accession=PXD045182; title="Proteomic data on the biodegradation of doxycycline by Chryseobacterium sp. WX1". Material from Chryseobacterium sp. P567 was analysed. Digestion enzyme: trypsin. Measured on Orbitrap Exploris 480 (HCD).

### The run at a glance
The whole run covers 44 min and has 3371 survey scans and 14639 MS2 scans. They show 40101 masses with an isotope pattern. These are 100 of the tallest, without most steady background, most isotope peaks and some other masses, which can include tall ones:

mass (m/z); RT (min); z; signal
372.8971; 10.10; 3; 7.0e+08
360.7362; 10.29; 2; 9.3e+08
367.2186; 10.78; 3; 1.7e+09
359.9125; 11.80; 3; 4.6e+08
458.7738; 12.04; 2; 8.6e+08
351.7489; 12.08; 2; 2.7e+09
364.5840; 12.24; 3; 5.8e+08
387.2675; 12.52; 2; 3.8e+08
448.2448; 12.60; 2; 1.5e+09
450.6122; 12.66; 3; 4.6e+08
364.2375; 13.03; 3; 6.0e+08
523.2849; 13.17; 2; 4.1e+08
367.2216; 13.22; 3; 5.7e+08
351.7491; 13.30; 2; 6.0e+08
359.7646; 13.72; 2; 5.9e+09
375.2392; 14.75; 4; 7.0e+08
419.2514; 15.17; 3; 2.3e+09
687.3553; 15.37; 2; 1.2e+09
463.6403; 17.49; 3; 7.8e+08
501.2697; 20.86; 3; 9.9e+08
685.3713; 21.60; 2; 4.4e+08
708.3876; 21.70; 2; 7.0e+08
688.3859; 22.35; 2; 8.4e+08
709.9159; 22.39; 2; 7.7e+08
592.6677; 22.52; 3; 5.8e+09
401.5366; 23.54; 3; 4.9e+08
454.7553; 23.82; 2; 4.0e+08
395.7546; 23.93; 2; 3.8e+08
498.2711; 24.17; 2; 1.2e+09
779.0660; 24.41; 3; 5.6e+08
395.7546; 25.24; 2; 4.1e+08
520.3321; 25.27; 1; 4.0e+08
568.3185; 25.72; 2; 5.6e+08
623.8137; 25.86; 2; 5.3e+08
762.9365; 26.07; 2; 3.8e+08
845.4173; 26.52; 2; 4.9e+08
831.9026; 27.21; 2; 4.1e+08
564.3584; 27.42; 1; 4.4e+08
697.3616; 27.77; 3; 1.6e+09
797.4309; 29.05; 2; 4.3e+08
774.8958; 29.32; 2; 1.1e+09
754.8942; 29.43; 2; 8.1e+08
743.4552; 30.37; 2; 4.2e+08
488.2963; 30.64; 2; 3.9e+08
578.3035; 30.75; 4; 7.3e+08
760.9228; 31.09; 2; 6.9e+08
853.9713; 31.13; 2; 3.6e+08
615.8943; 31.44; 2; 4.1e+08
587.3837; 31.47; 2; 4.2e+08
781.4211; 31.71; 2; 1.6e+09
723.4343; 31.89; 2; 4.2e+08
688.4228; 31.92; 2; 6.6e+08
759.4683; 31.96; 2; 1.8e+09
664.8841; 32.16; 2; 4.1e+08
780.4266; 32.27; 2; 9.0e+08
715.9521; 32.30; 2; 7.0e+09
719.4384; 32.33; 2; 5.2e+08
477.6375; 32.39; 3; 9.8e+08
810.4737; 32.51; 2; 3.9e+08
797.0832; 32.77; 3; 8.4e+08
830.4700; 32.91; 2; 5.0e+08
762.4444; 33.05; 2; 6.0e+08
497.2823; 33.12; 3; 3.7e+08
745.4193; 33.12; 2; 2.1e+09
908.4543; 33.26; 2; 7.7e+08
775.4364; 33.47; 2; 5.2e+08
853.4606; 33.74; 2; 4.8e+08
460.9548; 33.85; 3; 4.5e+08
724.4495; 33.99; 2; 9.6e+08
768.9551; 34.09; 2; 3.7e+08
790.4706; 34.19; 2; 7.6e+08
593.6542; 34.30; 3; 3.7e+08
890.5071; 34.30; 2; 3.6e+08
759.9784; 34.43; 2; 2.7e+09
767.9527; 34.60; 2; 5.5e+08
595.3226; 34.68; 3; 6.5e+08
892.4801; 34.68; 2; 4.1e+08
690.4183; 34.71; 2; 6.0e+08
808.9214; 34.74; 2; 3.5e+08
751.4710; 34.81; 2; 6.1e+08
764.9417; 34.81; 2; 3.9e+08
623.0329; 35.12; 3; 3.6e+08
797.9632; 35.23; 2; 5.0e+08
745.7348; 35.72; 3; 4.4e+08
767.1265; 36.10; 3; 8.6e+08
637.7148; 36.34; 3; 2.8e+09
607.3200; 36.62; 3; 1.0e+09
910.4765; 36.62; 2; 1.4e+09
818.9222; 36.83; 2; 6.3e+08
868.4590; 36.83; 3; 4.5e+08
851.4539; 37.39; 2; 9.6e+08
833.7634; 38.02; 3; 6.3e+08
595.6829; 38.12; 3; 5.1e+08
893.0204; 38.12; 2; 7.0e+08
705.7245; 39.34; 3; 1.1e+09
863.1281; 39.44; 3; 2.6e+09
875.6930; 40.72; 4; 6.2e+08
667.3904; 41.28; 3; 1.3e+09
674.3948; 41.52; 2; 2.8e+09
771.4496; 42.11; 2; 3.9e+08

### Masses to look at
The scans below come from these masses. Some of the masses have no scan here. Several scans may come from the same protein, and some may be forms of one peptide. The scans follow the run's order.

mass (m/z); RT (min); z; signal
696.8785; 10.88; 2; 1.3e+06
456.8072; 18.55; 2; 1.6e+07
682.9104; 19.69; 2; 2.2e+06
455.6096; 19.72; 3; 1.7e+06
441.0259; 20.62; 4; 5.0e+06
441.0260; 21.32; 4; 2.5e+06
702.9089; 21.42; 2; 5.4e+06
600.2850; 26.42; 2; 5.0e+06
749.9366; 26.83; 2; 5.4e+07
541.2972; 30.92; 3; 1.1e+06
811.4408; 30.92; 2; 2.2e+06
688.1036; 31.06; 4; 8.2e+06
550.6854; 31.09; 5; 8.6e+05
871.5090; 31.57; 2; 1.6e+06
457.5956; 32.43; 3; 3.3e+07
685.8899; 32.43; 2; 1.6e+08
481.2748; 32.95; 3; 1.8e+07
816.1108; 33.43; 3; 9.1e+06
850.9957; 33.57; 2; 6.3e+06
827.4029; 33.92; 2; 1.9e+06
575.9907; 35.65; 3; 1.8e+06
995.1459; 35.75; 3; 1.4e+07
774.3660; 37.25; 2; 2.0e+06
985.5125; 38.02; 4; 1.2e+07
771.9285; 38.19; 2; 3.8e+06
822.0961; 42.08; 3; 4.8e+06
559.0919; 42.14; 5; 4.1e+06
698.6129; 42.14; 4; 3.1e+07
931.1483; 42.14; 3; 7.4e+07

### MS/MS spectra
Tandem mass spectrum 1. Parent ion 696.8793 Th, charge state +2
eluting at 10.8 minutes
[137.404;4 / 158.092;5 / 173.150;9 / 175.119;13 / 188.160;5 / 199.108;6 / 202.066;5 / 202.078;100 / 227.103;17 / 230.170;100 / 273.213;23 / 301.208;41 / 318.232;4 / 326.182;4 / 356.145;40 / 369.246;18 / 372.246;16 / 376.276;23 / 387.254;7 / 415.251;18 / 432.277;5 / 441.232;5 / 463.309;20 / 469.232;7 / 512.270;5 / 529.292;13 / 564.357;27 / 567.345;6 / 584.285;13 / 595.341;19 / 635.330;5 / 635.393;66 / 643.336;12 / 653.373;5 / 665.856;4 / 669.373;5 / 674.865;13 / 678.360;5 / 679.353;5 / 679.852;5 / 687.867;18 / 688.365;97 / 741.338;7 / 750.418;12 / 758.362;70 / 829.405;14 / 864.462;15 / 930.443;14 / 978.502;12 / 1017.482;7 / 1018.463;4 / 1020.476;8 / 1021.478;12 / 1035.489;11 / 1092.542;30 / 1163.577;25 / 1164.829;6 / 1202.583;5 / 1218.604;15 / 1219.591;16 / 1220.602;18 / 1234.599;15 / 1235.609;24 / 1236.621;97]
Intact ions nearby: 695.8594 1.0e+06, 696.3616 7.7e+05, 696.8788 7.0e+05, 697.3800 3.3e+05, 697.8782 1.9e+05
Peptide call: (+229.16)-ANNNDATSK(+229.16) (confident, 99%)
Source protein: T9SS type A sorting domain-containing protein (EU348_15750, A0A411DQD8, Chryseobacterium indologenes)
Assignments:
230.170: intact tag
273.213: a1
301.208: b1
376.276: y1
387.254: a2
415.251: b2
463.309: y2
512.270: b3-NH3
529.292: b3
564.357: y3
635.393: y4
643.336: b4
687.867: prec-H2O 2+
688.365: prec-NH3 2+
741.338: b5-NH3
750.418: y5
758.362: b5
829.405: b6
864.462: y6
930.443: b7
978.502: y7
1017.482: b8
1092.542: y8

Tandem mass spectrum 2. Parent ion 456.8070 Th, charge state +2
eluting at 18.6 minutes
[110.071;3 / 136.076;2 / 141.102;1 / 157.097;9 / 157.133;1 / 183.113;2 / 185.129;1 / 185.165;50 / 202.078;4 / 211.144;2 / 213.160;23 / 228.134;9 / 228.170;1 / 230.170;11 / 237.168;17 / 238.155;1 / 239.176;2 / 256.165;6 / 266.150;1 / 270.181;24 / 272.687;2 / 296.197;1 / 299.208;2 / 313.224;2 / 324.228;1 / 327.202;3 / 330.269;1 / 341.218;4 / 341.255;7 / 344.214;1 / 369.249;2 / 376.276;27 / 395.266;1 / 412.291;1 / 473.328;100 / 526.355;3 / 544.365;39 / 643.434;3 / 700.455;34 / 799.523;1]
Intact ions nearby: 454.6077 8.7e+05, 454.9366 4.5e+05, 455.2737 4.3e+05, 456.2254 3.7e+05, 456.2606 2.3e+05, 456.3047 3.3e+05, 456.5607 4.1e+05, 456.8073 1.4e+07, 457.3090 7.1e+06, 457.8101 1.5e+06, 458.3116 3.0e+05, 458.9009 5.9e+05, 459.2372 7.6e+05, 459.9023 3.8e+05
Peptide call: LVGVAPK(+229.16) (confident, 99%)
Source protein: Thioredoxin (trxA, A0A1Z3VXB4, Chryseobacterium indologenes)
Assignments:
157.097: internal VG
185.165: a2
213.160: b2
228.134: internal GVA
230.170: intact tag
256.165: internal VGV
270.181: b3
327.202: internal VGVA
341.255: a4
369.249: b4
376.276: y1
473.328: y2
526.355: y3-H2O
544.365: y3
643.434: y4
700.455: y5
799.523: y6

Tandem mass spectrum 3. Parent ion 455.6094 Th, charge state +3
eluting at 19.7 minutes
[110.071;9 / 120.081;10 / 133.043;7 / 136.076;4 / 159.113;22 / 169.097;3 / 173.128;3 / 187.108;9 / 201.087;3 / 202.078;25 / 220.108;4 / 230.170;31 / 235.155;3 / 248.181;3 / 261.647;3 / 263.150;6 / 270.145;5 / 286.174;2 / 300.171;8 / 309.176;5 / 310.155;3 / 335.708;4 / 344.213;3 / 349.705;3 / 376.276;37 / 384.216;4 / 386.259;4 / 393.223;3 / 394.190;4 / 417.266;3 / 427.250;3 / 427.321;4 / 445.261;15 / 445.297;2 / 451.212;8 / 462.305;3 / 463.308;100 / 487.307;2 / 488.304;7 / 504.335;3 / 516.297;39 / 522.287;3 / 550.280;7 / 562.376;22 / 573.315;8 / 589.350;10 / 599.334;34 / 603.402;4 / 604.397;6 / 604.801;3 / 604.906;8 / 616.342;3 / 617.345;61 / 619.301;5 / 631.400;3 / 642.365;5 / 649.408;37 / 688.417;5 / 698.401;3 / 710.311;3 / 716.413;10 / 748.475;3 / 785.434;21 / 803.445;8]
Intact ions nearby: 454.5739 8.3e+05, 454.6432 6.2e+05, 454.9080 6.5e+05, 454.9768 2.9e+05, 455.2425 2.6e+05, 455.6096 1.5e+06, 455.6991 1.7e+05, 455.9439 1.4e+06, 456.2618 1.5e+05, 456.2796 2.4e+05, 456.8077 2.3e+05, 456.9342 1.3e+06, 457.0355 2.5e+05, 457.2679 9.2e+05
Peptide call: (+229.16)-GGTATVSVSK(+229.16) (confident, 99%)
Source protein: T9SS type A sorting domain-containing protein (EU348_02120, A0A411DI76, Chryseobacterium indologenes)
Assignments:
159.113: internal VS-CO
169.097: internal VS-H2O
187.108: internal VS
230.170: intact tag
286.174: internal VSV
344.213: b2
376.276: y1
417.266: a3
427.250: b3-H2O
445.261: b3
445.297: y2-H2O
463.308: y2
488.304: a4
516.297: b4
562.376: y3
589.350: a5
599.334: b5-H2O
617.345: b5
631.400: y4-H2O
649.408: y4
688.417: a6
698.401: b6-H2O
716.413: b6
748.475: y5
785.434: b7-H2O
803.445: b7

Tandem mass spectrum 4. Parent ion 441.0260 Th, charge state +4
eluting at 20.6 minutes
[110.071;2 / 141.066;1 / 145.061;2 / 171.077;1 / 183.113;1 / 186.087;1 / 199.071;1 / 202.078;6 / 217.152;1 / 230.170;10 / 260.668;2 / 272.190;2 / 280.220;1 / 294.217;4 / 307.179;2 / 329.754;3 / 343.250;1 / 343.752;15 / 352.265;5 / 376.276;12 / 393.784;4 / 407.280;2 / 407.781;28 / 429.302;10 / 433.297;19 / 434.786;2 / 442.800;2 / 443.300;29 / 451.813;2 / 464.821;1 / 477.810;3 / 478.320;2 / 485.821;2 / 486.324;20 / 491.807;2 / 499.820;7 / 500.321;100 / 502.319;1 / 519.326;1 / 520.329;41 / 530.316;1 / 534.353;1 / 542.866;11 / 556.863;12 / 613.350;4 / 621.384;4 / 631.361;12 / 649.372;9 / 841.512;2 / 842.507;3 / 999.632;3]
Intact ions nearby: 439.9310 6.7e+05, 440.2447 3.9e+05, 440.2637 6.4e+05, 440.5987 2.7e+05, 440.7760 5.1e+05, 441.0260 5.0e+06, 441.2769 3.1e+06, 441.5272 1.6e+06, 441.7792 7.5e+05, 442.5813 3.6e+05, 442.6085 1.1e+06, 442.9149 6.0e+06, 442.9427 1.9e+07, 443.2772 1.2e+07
Peptide call: (+229.16)-K(+229.16)VQANIESGK(+229.16) (confident, 99%)
Source protein: Small ribosomal subunit protein uS19 (rpsS, A0A0N0IVC5, Chryseobacterium indologenes)
Assignments:
145.061: internal SG
186.087: internal AN
217.152: y2 2+
230.170: intact tag
260.668: y3 2+
294.217: b1 2+
343.752: b2 2+
376.276: y1
407.781: b3 2+
433.297: y2
434.786: b4-NH3 2+
443.300: b4 2+
491.807: b5-NH3 2+
500.321: b5 2+
502.319: y3-H2O
520.329: y3
556.863: b6 2+
621.384: b7 2+
631.361: y4-H2O
649.372: y4
999.632: b5

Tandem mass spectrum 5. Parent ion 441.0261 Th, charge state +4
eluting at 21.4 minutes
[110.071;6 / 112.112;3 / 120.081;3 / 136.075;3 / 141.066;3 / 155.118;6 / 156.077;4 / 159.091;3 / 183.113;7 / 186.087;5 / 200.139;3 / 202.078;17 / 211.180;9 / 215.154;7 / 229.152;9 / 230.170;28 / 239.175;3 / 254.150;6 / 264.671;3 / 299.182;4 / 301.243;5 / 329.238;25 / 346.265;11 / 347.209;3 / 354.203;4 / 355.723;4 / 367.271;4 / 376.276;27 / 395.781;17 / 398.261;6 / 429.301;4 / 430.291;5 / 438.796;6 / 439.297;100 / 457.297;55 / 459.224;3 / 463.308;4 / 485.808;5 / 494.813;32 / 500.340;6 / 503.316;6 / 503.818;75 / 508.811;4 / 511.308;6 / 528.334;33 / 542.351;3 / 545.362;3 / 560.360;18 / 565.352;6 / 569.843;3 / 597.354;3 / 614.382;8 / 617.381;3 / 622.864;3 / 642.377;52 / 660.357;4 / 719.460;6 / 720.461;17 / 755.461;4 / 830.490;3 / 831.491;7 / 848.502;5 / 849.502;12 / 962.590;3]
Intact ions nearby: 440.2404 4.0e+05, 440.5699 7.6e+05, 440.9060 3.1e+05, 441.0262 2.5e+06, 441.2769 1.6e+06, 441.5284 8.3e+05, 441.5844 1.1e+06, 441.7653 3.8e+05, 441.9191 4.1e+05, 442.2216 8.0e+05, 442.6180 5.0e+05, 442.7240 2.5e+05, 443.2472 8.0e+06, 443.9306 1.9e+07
Peptide call: (+229.16)-VQANIESGK(+229.16)K(+229.16) (confident, 99%)
Source protein: Small ribosomal subunit protein uS19 (rpsS, A0A0N0IVC5, Chryseobacterium indologenes)
Assignments:
186.087: internal AN
230.170: intact tag
301.243: a1
329.238: b1
367.271: y2 2+
376.276: y1
395.781: y3 2+
429.301: a2
430.291: y4-H2O 2+
439.297: y4 2+
457.297: b2
494.813: y5-H2O 2+
500.340: a3
503.818: y5 2+
511.308: b3-NH3
528.334: b3
560.360: y6 2+
614.382: a4
617.381: y7 2+
642.377: b4
755.461: b5

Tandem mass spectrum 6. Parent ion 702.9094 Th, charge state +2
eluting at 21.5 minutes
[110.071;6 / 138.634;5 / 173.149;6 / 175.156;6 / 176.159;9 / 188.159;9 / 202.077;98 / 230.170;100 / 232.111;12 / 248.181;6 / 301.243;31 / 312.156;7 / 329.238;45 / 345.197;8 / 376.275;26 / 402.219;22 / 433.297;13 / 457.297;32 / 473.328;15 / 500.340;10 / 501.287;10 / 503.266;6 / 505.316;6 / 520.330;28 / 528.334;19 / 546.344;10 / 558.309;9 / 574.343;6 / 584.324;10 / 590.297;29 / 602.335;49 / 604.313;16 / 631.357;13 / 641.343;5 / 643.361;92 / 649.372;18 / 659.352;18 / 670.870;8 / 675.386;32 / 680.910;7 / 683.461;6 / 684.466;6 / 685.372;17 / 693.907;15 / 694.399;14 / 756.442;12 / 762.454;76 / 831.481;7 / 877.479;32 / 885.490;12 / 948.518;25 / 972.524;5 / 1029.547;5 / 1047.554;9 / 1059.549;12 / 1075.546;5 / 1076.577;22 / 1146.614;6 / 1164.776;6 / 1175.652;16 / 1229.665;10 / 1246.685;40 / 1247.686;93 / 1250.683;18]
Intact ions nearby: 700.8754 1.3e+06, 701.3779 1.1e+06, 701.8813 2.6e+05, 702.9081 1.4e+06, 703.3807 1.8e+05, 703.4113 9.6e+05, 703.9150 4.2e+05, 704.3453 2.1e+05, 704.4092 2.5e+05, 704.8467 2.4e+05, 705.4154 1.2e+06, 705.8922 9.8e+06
Relative to scan 4, this peptide measures about 356.27 Da lighter. The peaks in common include scan 4's y1, y2, y3 and y4. Shifted by that mass: that scan's b5 to 643.361 (b4 here).
Peptide call: (+229.16)-VQAN(+0.98)IESGK(+229.16) (confident, 99%)
Source protein: Small ribosomal subunit protein uS19 (rpsS, A0A0N0IVC5, Chryseobacterium indologenes)
Assignments:
230.170: intact tag
301.243: a1
329.238: b1
376.275: y1
433.297: y2
457.297: b2
500.340: a3
520.330: y3
528.334: b3
631.357: y4-H2O
643.361: b4
649.372: y4
693.907: prec-H2O 2+
694.399: prec-NH3 2+
756.442: b5
762.454: y5
877.479: y6
885.490: b6
948.518: y7
972.524: b7
1029.547: b8
1059.549: y8-NH3
1076.577: y8

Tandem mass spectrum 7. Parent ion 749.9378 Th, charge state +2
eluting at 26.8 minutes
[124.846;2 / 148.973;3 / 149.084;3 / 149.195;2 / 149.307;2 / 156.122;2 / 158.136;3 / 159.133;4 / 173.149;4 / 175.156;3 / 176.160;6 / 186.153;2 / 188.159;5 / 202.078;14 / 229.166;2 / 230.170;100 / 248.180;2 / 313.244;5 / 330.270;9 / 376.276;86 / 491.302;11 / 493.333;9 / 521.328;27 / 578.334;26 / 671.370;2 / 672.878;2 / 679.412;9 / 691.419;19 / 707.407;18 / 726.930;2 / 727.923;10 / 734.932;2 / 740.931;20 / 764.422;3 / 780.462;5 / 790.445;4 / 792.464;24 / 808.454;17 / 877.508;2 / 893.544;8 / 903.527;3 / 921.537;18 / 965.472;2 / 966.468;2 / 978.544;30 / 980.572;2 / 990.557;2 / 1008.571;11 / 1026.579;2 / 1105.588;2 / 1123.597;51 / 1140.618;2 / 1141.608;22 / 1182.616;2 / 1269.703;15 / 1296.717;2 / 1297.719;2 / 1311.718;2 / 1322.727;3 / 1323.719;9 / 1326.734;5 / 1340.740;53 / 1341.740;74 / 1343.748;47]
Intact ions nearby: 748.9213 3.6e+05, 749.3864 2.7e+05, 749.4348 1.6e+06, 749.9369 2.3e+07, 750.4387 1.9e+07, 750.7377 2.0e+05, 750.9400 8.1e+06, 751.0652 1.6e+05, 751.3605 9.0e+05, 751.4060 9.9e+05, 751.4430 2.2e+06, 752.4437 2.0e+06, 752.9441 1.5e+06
Peptide call: (+229.16)-KYWTLSDK(+229.16) (possible, 55%); else K(+229.16)YWTLSDK(+229.16) (possible, 45%)
Too few site-determining ions to place the modification firmly.
Source protein: Porin family protein (EU348_02495, A0A411DI92, Chryseobacterium indologenes)
Assignments (first sequence):
230.170: intact tag
330.270: a1
376.276: y1
491.302: y2
493.333: a2
521.328: b2
578.334: y3
679.412: a3
691.419: y4
707.407: b3
740.931: prec-H2O 2+
780.462: a4
790.445: b4-H2O
792.464: y5
808.454: b4
893.544: a5
903.527: b5-H2O
921.537: b5
978.544: y6
980.572: a6
990.557: b6-H2O
1008.571: b6
1105.588: b7-H2O
1123.597: b7
1141.608: y7

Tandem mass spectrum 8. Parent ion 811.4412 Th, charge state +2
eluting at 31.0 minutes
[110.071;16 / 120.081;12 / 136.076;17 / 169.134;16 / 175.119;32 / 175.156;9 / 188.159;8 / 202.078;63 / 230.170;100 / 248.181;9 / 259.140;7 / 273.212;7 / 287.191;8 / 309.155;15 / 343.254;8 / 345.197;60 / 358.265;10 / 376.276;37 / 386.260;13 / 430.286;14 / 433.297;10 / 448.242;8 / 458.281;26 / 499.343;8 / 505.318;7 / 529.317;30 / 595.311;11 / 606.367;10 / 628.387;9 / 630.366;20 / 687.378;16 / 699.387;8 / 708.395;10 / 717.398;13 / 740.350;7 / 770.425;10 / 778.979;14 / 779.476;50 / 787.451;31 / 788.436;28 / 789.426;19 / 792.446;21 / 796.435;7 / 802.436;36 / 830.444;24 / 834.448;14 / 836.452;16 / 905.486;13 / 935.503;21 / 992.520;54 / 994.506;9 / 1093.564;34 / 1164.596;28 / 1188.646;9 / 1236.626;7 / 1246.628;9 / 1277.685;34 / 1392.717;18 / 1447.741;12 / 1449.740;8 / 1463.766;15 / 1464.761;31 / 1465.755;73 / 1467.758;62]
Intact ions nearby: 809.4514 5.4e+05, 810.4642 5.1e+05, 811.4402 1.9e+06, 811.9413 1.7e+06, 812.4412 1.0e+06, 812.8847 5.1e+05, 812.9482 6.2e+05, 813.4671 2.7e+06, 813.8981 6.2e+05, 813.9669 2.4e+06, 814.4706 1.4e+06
Peptide call: (+229.16)-DLATSAFGPVSATR (confident, 99%)
Source protein: T9SS type A sorting domain-containing protein (EU348_15750, A0A411DQD8, Chryseobacterium indologenes)
Assignments:
120.081: imm(F)
175.119: y1
230.170: intact tag
259.140: y2-NH3
345.197: b1
430.286: a2
458.281: b2
529.317: b3
630.366: b4
687.378: y7
699.387: b5-H2O
717.398: b5
770.425: b6-H2O
788.436: b6
802.436: prec-H2O 2+
834.448: y8
905.486: y9
935.503: b7
992.520: b8
1093.564: y11
1164.596: y12
1188.646: b10
1277.685: y13

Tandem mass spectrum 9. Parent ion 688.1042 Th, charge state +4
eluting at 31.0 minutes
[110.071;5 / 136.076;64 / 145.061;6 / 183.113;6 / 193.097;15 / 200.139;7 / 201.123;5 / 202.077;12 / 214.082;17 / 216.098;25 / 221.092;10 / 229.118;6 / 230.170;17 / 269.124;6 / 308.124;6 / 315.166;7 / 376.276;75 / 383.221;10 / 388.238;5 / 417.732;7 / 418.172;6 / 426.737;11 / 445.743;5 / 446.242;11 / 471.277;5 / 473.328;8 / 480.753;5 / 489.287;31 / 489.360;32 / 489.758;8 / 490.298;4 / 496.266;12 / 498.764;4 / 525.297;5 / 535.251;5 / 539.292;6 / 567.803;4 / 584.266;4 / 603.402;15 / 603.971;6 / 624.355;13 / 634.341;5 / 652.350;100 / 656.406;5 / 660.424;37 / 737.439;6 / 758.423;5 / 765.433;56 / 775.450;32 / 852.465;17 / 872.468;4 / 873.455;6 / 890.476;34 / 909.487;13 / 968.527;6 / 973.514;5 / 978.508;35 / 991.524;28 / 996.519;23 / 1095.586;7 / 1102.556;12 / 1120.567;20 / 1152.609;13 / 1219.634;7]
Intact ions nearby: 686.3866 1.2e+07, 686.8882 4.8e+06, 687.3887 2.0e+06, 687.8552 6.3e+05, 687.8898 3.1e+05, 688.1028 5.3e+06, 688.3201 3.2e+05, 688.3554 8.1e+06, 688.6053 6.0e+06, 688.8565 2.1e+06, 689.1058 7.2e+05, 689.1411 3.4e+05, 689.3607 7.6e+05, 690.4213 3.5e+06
Peptide call: (+229.16)-GTTYLSGSVGYSQVETN(+0.98)N(+0.98)GNLK(+229.16) (confident, 99%)
Source protein: Porin family protein (EU348_02495, A0A411DI92, Chryseobacterium indologenes)
Assignments:
136.076: imm(Y)
145.061: internal SG
183.113: internal LS-H2O
193.097: internal GY-CO
201.123: internal LS
216.098: internal SQ
221.092: internal GY
229.118: internal VE
230.170: intact tag
308.124: internal GYS
315.166: internal SQV
376.276: y1
388.238: b2
445.743: y6 2+
471.277: b3-H2O
489.287: b3
489.360: y2
496.266: y7 2+
603.402: y3
624.355: a4
634.341: b4-H2O
652.350: b4
660.424: y4
737.439: a5
758.423: y5-NH3
765.433: b5
775.450: y5
852.465: b6
873.455: y6-NH3
890.476: y6
909.487: b7
968.527: a8
973.514: y7-H2O
978.508: b8-H2O
991.524: y7
996.519: b8
1095.586: b9
1102.556: y8-H2O
1120.567: y8
1152.609: b10
1219.634: y9

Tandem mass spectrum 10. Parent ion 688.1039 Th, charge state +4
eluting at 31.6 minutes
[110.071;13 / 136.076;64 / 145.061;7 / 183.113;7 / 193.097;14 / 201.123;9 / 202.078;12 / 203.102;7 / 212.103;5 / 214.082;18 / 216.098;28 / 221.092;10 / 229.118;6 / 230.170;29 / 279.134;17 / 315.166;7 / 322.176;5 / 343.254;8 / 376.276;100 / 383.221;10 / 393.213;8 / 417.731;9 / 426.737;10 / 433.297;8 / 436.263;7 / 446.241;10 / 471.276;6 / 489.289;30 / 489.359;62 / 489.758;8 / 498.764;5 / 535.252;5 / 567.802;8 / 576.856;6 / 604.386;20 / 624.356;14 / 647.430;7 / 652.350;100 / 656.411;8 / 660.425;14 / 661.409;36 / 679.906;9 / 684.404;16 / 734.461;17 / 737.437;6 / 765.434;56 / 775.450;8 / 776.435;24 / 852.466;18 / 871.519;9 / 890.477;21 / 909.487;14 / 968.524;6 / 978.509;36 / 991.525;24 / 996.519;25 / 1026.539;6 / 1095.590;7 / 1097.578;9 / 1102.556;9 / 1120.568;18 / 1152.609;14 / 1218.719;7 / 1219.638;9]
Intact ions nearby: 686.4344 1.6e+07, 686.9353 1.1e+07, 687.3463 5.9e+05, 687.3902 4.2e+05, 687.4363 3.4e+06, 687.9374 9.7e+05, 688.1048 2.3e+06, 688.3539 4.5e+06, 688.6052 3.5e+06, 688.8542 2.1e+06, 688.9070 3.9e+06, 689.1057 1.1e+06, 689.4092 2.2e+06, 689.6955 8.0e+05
The same precursor as scan 9. A modification may sit on another residue here, which would move the fragments between the two sites. Shared peaks include scan 9's b9, b10, y1, y2, y6, y7, y8 and y9.
Peptide call: (+229.16)-GTTYLSGSVGYSQVETNN(+0.98)GN(+0.98)LK(+229.16) (probable, 90%); else (+229.16)-GTTYLSGSVGYSQVETN(+0.98)NGN(+0.98)LK(+229.16) (unlikely, 5%)
Too few site-determining ions to place the modification firmly.
Source protein: Porin family protein (EU348_02495, A0A411DI92, Chryseobacterium indologenes)
Assignments (first sequence):
136.076: imm(Y)
145.061: internal SG
183.113: internal LS-H2O
193.097: internal GY-CO
201.123: internal LS
203.102: internal TT
216.098: internal SQ
221.092: internal GY
229.118: internal VE
230.170: intact tag
315.166: internal SQV
376.276: y1
471.276: b3-H2O
489.289: b3
489.359: y2
604.386: y3
624.356: a4
652.350: b4
661.409: y4
737.437: a5
765.434: b5
776.435: y5
852.466: b6
890.477: y6
909.487: b7
968.524: a8
978.509: b8-H2O
991.525: y7
996.519: b8
1095.590: b9
1102.556: y8-H2O
1120.568: y8
1152.609: b10
1219.638: y9

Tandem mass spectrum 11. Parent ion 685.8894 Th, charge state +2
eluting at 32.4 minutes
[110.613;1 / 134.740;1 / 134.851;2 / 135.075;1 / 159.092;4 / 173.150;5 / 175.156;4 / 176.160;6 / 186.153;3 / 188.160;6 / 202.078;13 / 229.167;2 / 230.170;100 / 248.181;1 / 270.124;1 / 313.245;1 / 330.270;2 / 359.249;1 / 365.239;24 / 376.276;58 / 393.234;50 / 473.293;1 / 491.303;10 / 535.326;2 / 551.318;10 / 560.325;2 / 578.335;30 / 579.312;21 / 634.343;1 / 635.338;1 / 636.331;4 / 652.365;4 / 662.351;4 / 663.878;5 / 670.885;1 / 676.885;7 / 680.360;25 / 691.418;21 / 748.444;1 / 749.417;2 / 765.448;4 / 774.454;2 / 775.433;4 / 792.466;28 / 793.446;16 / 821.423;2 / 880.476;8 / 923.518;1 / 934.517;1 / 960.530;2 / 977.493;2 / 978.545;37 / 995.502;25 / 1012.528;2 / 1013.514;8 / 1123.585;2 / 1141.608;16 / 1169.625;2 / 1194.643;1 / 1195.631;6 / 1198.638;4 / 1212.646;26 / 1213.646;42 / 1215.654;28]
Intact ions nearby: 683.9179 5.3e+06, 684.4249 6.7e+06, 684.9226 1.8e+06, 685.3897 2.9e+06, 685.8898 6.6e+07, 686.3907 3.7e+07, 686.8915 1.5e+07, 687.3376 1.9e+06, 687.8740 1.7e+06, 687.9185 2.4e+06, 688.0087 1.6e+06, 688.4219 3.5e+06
Peptide call: (+229.16)-YWTLSDK(+229.16) (confident, 99%)
Source protein: Porin family protein (EU348_02495, A0A411DI92, Chryseobacterium indologenes)
Assignments:
159.092: imm(W)
230.170: intact tag
359.249: y1-NH3
365.239: a1
376.276: y1
393.234: b1
473.293: y2-H2O
491.303: y2
551.318: a2
560.325: y3-H2O
578.335: y3
579.312: b2
652.365: a3
662.351: b3-H2O
676.885: prec-H2O 2+
680.360: b3
691.418: y4
765.448: a4
774.454: y5-H2O
775.433: b4-H2O
792.466: y5
793.446: b4
880.476: b5
960.530: y6-H2O
977.493: b6-H2O
978.545: y6
995.502: b6

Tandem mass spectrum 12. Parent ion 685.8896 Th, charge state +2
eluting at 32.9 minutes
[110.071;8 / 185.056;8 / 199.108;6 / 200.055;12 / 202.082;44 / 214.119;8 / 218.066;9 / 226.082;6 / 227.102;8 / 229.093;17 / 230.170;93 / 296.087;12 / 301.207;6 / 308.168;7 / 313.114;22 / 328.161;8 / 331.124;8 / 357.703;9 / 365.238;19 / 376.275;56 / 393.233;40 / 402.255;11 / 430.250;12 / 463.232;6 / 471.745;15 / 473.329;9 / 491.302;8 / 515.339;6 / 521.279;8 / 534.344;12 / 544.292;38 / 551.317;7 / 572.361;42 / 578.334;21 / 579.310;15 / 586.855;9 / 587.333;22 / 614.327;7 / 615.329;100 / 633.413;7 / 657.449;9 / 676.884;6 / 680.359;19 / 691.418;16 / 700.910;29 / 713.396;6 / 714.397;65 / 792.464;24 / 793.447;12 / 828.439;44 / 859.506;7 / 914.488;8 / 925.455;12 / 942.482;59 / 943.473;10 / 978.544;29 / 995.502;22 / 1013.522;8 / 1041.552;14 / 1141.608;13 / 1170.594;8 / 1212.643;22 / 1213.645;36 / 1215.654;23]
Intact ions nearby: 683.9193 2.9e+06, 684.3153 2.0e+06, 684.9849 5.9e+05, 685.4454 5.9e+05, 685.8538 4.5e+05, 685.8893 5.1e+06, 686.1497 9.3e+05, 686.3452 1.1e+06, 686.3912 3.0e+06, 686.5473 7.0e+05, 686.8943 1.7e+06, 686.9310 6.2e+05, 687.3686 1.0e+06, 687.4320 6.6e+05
Same precursor as scan 11. Shared peaks include scan 11's b4, b6, y1, y2, y3, y4, y5 and y6.
Peptide call: (+229.16)-YWTLSDK(+229.16) (confident, 99%)
Source protein: Porin family protein (EU348_02495, A0A411DI92, Chryseobacterium indologenes)
Assignments:
230.170: intact tag
365.238: a1
376.275: y1
393.233: b1
491.302: y2
551.317: a2
578.334: y3
579.310: b2
676.884: prec-H2O 2+
680.359: b3
691.418: y4
792.464: y5
793.447: b4
978.544: y6
995.502: b6

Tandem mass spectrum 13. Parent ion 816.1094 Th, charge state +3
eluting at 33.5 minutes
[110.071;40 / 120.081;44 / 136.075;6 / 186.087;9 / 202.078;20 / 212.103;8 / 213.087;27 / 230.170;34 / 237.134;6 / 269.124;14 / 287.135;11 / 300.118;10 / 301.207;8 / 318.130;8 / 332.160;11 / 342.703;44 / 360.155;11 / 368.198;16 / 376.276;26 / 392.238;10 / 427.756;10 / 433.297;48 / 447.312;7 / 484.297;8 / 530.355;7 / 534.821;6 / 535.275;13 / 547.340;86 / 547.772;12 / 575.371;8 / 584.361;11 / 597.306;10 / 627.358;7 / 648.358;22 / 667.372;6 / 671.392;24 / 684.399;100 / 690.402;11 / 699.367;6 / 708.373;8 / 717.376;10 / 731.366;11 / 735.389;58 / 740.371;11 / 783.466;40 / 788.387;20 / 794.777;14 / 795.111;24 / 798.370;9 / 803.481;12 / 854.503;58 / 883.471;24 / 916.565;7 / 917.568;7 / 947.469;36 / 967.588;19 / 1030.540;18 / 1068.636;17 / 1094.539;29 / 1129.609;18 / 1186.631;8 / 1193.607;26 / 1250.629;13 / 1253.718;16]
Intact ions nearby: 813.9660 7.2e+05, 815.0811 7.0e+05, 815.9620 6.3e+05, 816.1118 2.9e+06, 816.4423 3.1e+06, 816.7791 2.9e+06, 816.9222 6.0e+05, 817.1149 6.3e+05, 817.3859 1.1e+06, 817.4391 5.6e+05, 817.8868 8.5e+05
Peptide call: (+229.16)-ASM(+15.99)ISPDFVGQTIAVHNGK(+229.16) (confident, 99%)
Source protein: Small ribosomal subunit protein uS19 (rpsS, A0A0N0IVC5, Chryseobacterium indologenes)
Assignments:
110.071: imm(H)
120.081: imm(F)
186.087: internal GQ
213.087: internal PD
230.170: intact tag
237.134: internal VH
269.124: internal GQT-H2O
287.135: internal GQT
300.118: internal SPD
301.207: b1
342.703: y4 2+
360.155: internal PDF
376.276: y1
392.238: y5 2+
427.756: y6 2+
433.297: y2
484.297: y7 2+
534.821: y8 2+
535.275: b3
547.340: y3
584.361: b4-CH4SO
627.358: y10 2+
648.358: b4
667.372: y4-NH3
671.392: b5-CH4SO
684.399: y4
717.376: b5-H2O
735.389: b5
783.466: y5
794.777: prec-CH4SO 3+
795.111: prec-CH4SO 3+ 13C
854.503: y6
883.471: b7-CH4SO
947.469: b7
967.588: y7
1030.540: b8-CH4SO
1068.636: y8
1094.539: b8
1129.609: b9-CH4SO
1186.631: b10-CH4SO
1193.607: b9
1250.629: b10
1253.718: y10

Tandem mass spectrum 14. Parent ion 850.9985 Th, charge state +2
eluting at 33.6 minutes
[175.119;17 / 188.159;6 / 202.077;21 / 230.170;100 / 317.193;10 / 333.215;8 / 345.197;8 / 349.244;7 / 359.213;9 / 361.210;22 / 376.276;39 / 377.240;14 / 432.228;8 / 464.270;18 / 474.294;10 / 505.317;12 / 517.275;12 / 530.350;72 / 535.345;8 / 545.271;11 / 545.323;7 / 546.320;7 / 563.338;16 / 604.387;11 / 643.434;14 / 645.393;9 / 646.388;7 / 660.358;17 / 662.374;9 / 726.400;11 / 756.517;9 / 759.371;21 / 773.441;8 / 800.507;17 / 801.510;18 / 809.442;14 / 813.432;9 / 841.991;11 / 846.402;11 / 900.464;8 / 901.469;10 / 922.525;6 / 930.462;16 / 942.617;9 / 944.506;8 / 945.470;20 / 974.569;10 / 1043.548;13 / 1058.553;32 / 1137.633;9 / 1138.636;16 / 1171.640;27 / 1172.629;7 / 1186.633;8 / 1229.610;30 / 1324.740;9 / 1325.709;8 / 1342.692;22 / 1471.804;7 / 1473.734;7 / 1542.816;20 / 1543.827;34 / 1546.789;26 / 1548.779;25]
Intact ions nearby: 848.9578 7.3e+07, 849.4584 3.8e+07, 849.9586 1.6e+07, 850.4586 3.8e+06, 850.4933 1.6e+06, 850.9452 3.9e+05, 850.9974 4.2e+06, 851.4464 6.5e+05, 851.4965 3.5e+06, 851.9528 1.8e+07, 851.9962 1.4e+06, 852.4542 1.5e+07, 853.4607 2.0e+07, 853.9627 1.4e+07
Peptide call: (+229.16)-FSVYSSPVVEK(+229.16) at M+1 (probable, 90%)
Source protein: T9SS type A sorting domain-containing protein (EU348_15750, A0A411DQD8, Chryseobacterium indologenes)
Assignments:
230.170: intact tag
349.244: a1
376.276: y1
377.240: b1
464.270: b2
505.317: y2
535.345: a3
545.323: b3-H2O
563.338: b3
604.387: y3
662.374: y10 2+
726.400: b4
800.507: y5
801.510: y5 13C
813.432: b5
900.464: b6
901.469: b6 13C
974.569: y7
1137.633: y8
1138.636: y8 13C

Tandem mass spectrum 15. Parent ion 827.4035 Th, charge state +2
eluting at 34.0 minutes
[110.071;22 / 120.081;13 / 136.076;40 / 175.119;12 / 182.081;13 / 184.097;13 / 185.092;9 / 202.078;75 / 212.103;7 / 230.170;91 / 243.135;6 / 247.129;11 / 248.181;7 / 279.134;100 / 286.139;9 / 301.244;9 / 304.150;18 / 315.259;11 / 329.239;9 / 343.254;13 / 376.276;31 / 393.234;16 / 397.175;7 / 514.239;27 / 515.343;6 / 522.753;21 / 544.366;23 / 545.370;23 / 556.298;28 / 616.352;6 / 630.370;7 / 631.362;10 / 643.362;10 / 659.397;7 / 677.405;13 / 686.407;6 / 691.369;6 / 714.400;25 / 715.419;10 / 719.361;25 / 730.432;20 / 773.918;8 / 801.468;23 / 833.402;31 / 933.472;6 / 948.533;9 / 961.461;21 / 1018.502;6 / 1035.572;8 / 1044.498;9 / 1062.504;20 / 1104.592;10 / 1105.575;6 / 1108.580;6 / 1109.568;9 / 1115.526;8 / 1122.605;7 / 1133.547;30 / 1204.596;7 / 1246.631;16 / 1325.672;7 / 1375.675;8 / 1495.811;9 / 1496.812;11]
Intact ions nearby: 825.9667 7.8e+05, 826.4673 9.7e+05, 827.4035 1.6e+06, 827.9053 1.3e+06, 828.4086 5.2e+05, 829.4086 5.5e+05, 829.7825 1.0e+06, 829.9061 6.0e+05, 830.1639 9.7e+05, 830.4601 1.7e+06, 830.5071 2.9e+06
Peptide call: (+229.16)-YYYNQTALEPY (confident, 99%)
Source protein: Porin (EU348_17220, A0A411DR30, Chryseobacterium indologenes)
Assignments:
136.076: imm(Y)
182.081: y1
230.170: intact tag
279.134: y2
393.234: b1
556.298: b2
691.369: a3
719.361: b3
833.402: b4
933.472: a5
961.461: b5
1044.498: b6-H2O
1062.504: b6
1133.547: b7
1246.631: b8
1375.675: b9

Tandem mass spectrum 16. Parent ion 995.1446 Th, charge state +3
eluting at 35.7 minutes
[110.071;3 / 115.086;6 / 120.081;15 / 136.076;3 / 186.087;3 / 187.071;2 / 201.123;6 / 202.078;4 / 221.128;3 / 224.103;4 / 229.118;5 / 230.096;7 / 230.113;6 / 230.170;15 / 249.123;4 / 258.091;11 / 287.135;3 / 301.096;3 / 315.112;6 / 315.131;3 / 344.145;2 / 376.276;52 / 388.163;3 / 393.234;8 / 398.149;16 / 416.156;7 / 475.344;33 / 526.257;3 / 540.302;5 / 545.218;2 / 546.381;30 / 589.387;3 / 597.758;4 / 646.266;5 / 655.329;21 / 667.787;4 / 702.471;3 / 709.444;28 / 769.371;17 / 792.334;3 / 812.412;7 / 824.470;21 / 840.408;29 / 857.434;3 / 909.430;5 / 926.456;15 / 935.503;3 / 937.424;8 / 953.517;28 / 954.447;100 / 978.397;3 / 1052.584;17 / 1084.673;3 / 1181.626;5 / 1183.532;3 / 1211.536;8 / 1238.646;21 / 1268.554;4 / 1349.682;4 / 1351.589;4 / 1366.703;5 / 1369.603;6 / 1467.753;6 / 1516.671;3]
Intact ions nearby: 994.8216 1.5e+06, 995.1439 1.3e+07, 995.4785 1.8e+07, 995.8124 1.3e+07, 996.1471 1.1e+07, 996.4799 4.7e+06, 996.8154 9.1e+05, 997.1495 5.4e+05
Peptide call: (+229.16)-YFDNANPC(+57.02)GTFTQGEVEDYAVK(+229.16) (confident, 99%)
Source protein: T9SS type A sorting domain-containing protein (EU348_02120, A0A411DI76, Chryseobacterium indologenes)
Assignments:
120.081: imm(F)
136.076: imm(Y)
186.087: internal NA
187.071: internal GE
201.123: internal EV-CO
221.128: internal TF-CO
229.118: internal EV
230.096: internal PC(+57.02)-CO
230.113: internal TQ
230.170: intact tag
249.123: internal TF
258.091: internal PC(+57.02)
287.135: internal TQG
315.112: internal PC(+57.02)G
315.131: internal QGE
344.145: internal VED
376.276: y1
393.234: b1
475.344: y2
540.302: b2
546.381: y3
655.329: b3
709.444: y4
769.371: b4
812.412: a5
824.470: y5
840.408: b5
926.456: a6
935.503: y6-H2O
937.424: b6-NH3
953.517: y6
954.447: b6
1052.584: y7
1181.626: y8
1183.532: a8
1211.536: b8
1238.646: y9
1268.554: b9
1349.682: y10-NH3
1351.589: b10-H2O
1366.703: y10
1369.603: b10
1467.753: y11
1516.671: b11

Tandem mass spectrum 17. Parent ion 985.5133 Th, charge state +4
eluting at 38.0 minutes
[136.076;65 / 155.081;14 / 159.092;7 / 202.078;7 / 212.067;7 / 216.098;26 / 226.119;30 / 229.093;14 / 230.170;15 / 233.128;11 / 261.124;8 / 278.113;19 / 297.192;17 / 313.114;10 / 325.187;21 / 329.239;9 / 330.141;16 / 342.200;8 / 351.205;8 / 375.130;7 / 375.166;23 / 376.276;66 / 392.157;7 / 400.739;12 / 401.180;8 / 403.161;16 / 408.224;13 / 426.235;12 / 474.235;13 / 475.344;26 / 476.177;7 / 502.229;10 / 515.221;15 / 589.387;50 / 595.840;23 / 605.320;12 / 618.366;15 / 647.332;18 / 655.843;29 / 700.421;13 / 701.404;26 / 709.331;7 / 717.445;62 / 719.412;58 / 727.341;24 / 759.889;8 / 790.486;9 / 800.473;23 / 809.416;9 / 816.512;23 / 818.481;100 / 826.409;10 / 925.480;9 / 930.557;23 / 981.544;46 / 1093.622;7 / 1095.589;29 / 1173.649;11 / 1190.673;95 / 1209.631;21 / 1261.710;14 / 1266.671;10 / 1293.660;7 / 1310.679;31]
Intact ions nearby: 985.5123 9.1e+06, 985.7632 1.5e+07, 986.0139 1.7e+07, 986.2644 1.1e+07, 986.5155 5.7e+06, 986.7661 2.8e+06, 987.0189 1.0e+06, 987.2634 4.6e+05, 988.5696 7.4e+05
Peptide call: (+229.16)-VTSTTVYNNTPGAVTWDVVNTNNAPYNVQNVK(+229.16) (confident, 99%)
Source protein: T9SS type A sorting domain-containing protein (EU348_15750, A0A411DQD8, Chryseobacterium indologenes)
Assignments:
136.076: imm(Y)
155.081: internal PG
159.092: imm(W)
216.098: internal NT
226.119: internal PGA
229.093: internal NN
230.170: intact tag
233.128: internal PY-CO
261.124: internal PY
278.113: internal YN
325.187: internal PGAV
329.239: b1
330.141: internal NNT
375.166: internal PYN
376.276: y1
392.157: internal YNN
401.180: internal WDV
403.161: internal TWD
426.235: internal PGAVT
474.235: internal PYNV
475.344: y2
502.229: internal VTWD
589.387: y3
595.840: y8 2+
618.366: b4
700.421: y4-NH3
701.404: b5-H2O
717.445: y4
719.412: b5
790.486: a6
800.473: b6-H2O
816.512: y5
818.481: b6
930.557: y6
981.544: b7
1093.622: y7
1095.589: b8
1173.649: y8-NH3
1190.673: y8
1209.631: b9
1261.710: y9
1293.660: b10-NH3
1310.679: b10

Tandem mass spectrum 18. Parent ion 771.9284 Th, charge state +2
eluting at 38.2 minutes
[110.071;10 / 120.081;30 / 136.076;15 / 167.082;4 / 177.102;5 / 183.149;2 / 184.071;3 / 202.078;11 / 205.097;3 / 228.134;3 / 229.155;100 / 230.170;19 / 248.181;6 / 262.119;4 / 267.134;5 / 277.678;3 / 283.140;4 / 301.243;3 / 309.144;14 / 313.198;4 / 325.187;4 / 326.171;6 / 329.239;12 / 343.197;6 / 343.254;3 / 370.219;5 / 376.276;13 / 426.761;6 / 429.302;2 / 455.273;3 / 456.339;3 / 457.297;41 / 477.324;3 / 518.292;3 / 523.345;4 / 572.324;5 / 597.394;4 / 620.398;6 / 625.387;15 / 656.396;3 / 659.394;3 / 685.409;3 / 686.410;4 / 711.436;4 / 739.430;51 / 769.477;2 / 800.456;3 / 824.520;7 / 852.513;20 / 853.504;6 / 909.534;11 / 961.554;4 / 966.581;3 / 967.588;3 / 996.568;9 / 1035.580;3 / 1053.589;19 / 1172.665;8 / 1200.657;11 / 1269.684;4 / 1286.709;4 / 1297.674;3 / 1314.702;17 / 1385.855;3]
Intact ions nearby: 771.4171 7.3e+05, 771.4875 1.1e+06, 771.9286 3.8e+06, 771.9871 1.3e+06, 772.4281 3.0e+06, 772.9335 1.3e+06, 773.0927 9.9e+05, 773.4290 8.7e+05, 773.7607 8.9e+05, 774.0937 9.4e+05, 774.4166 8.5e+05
Peptide call: (+229.16)-VQPANIGSGFNPL (confident, 99%)
Source protein: a variant or close relative of Porin (EU348_17220, A0A411DR30, Chryseobacterium indologenes)
Assignments:
120.081: imm(F)
177.102: internal GF-CO
205.097: internal GF
228.134: internal NI
229.155: y2
230.170: intact tag
262.119: internal FN
283.140: internal PAN
301.243: a1
325.187: y3-H2O
326.171: y3-NH3
329.239: b1
343.197: y3
429.302: a2
457.297: b2
597.394: a4
625.387: b4
711.436: a5
739.430: b5
824.520: a6
852.513: b6
909.534: b7
996.568: b8
1035.580: b9-H2O
1053.589: b9
1172.665: a10
1200.657: b10
1286.709: a11
1297.674: b11-NH3
1314.702: b11

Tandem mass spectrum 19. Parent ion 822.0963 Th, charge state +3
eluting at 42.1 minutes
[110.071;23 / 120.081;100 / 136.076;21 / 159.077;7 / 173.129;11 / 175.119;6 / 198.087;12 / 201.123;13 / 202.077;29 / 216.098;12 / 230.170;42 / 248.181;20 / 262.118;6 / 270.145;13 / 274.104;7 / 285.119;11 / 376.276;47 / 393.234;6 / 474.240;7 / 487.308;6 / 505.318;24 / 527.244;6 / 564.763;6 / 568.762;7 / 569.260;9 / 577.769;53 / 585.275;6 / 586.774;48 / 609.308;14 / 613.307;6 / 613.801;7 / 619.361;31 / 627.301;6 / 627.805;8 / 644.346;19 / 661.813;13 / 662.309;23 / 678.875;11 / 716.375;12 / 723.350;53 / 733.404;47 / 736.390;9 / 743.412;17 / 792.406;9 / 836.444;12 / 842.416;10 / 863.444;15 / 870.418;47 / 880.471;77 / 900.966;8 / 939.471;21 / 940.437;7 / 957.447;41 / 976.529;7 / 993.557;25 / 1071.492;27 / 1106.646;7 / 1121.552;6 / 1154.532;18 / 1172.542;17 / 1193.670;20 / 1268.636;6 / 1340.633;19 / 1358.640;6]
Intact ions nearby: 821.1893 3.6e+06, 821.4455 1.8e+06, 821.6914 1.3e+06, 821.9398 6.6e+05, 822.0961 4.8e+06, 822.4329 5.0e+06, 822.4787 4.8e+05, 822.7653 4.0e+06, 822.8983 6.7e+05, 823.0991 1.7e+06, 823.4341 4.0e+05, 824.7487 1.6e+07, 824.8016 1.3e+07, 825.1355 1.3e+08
Peptide call: (+229.16)-YSENFSNTVSLIFNNEK(+229.16) (confident, 99%)
Source protein: Porin (EU348_17220, A0A411DR30, Chryseobacterium indologenes)
Assignments:
120.081: imm(F)
136.076: imm(Y)
173.129: internal TV-CO
198.087: internal NT-H2O
201.123: internal TV
216.098: internal NT
230.170: intact tag
262.118: internal NF
376.276: y1
393.234: b1
487.308: y2-H2O
505.318: y2
609.308: b3
619.361: y3
716.375: y4-NH3
723.350: b4
733.404: y4
863.444: y5-NH3
870.418: b5
880.471: y5
957.447: b6
976.529: y6-NH3
993.557: y6
1071.492: b7
1106.646: y7
1154.532: b8-H2O
1172.542: b8
1193.670: y8
1340.633: b10-H2O
1358.640: b10

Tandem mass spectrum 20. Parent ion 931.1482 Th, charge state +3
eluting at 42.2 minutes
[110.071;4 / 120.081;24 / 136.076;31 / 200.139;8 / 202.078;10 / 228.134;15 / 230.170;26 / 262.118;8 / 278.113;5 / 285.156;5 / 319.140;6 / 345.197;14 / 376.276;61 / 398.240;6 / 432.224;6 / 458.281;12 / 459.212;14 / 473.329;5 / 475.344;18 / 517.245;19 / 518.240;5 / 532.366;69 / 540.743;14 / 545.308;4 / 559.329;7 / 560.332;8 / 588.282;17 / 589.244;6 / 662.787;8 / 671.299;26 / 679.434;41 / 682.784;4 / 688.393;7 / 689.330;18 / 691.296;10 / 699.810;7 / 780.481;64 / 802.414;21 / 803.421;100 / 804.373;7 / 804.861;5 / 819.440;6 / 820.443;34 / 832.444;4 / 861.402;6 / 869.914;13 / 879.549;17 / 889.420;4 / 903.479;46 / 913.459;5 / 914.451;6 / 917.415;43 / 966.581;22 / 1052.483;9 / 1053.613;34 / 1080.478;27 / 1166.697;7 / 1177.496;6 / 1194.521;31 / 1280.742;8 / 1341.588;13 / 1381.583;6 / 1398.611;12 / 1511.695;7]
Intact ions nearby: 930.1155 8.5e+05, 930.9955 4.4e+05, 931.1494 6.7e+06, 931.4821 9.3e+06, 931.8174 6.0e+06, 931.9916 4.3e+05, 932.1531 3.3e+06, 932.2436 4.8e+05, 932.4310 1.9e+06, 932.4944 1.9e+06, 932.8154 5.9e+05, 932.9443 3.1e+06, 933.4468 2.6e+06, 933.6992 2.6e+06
Peptide call: (+229.16)-DGDATNNYNFGLNLSSVTFGVK(+229.16) (confident, 99%)
Source protein: Porin family protein (EU348_02495, A0A411DI92, Chryseobacterium indologenes)
Assignments:
120.081: imm(F)
136.076: imm(Y)
200.139: internal LN-CO
228.134: internal LN
230.170: intact tag
262.118: internal NF
278.113: internal NY
285.156: internal GLN
319.140: internal NFG
345.197: b1
376.276: y1
398.240: internal GLNL
432.224: internal NFGL
475.344: y2
517.245: b3
532.366: y3
588.282: b4
679.434: y4
689.330: b5
780.481: y5
879.549: y6
889.420: a7
917.415: b7
966.581: y7
1052.483: a8
1053.613: y8
1080.478: b8
1166.697: y9
1177.496: b9-NH3
1194.521: b9
1280.742: y10
1341.588: b10
1381.583: b11-NH3
1398.611: b11
1511.695: b12

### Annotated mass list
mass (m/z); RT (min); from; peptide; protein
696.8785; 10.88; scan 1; (+229.16)-ANNNDATSK(+229.16); T9SS type A sorting domain-containing protein (A0A411DQD8)
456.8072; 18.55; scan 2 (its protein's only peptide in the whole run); LVGVAPK(+229.16); trxA (rests on one peptide)
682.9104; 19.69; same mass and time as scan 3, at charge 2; (+229.16)-GGTATVSVSK(+229.16); T9SS type A sorting domain-containing protein (A0A411DI76)
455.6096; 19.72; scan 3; (+229.16)-GGTATVSVSK(+229.16); T9SS type A sorting domain-containing protein (A0A411DI76)
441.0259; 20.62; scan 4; (+229.16)-K(+229.16)VQANIESGK(+229.16); rpsS
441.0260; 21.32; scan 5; (+229.16)-VQANIESGK(+229.16)K(+229.16); rpsS
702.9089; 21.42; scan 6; (+229.16)-VQAN(+0.98)IESGK(+229.16); rpsS
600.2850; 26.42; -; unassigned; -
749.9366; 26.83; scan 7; (+229.16)-KYWTLSDK(+229.16) (site uncertain); Porin family protein (A0A411DI92)
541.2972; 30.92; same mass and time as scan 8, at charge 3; (+229.16)-DLATSAFGPVSATR; T9SS type A sorting domain-containing protein (A0A411DQD8)
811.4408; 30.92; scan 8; (+229.16)-DLATSAFGPVSATR; T9SS type A sorting domain-containing protein (A0A411DQD8)
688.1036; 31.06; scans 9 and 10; (+229.16)-GTTYLSGSVGYSQVETN(+0.98)N(+0.98)GNLK(+229.16); Porin family protein (A0A411DI92)
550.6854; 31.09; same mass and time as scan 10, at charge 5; (+229.16)-GTTYLSGSVGYSQVETNN(+0.98)GN(+0.98)LK(+229.16) (site uncertain); Porin family protein (A0A411DI92)
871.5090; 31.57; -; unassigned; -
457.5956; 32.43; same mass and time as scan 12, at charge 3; (+229.16)-YWTLSDK(+229.16); Porin family protein (A0A411DI92)
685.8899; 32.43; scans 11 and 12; (+229.16)-YWTLSDK(+229.16); Porin family protein (A0A411DI92)
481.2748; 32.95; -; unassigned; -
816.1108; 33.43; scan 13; (+229.16)-ASM(+15.99)ISPDFVGQTIAVHNGK(+229.16); rpsS
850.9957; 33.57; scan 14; (+229.16)-FSVYSSPVVEK(+229.16) at M+1; T9SS type A sorting domain-containing protein (A0A411DQD8)
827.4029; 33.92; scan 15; (+229.16)-YYYNQTALEPY; Porin (A0A411DR30)
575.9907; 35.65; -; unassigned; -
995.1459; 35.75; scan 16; (+229.16)-YFDNANPC(+57.02)GTFTQGEVEDYAVK(+229.16); T9SS type A sorting domain-containing protein (A0A411DI76)
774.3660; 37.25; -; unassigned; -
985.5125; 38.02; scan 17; (+229.16)-VTSTTVYNNTPGAVTWDVVNTNNAPYNVQNVK(+229.16); T9SS type A sorting domain-containing protein (A0A411DQD8)
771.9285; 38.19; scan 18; (+229.16)-VQPANIGSGFNPL; a variant or close relative of Porin (A0A411DR30)
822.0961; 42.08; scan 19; (+229.16)-YSENFSNTVSLIFNNEK(+229.16); Porin (A0A411DR30)
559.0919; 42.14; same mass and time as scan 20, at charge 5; (+229.16)-DGDATNNYNFGLNLSSVTFGVK(+229.16); Porin family protein (A0A411DI92)
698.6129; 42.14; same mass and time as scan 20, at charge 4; (+229.16)-DGDATNNYNFGLNLSSVTFGVK(+229.16); Porin family protein (A0A411DI92)
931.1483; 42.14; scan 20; (+229.16)-DGDATNNYNFGLNLSSVTFGVK(+229.16); Porin family protein (A0A411DI92)

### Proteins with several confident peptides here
- Scans 1, 8, 14 and 17: 4 peptides of T9SS type A sorting domain-containing protein (EU348_15750, A0A411DQD8, Chryseobacterium indologenes). These scans cover residues 81-91, 326-334, 473-486 and 567-598 of its 986 residues.
- Scans 3 and 16: 2 peptides of T9SS type A sorting domain-containing protein (EU348_02120, A0A411DI76, Chryseobacterium indologenes). These scans cover residues 360-369 and 691-712 of its 1476 residues.
- Scans 4, 5, 6 and 13: 4 peptides of Small ribosomal subunit protein uS19 (rpsS, A0A0N0IVC5, Chryseobacterium indologenes). These scans cover residues 18-28 and 37-55 of its 92 residues.
- Scans 7, 9, 10, 11, 12 and 20: 4 peptides of Porin family protein (EU348_02495, A0A411DI92, Chryseobacterium indologenes). These scans cover residues 23-44, 107-114 and 192-213 of its 218 residues.
- Scans 15, 18 and 19: 3 peptides of Porin (EU348_17220, A0A411DR30, Chryseobacterium indologenes) or of its close relatives.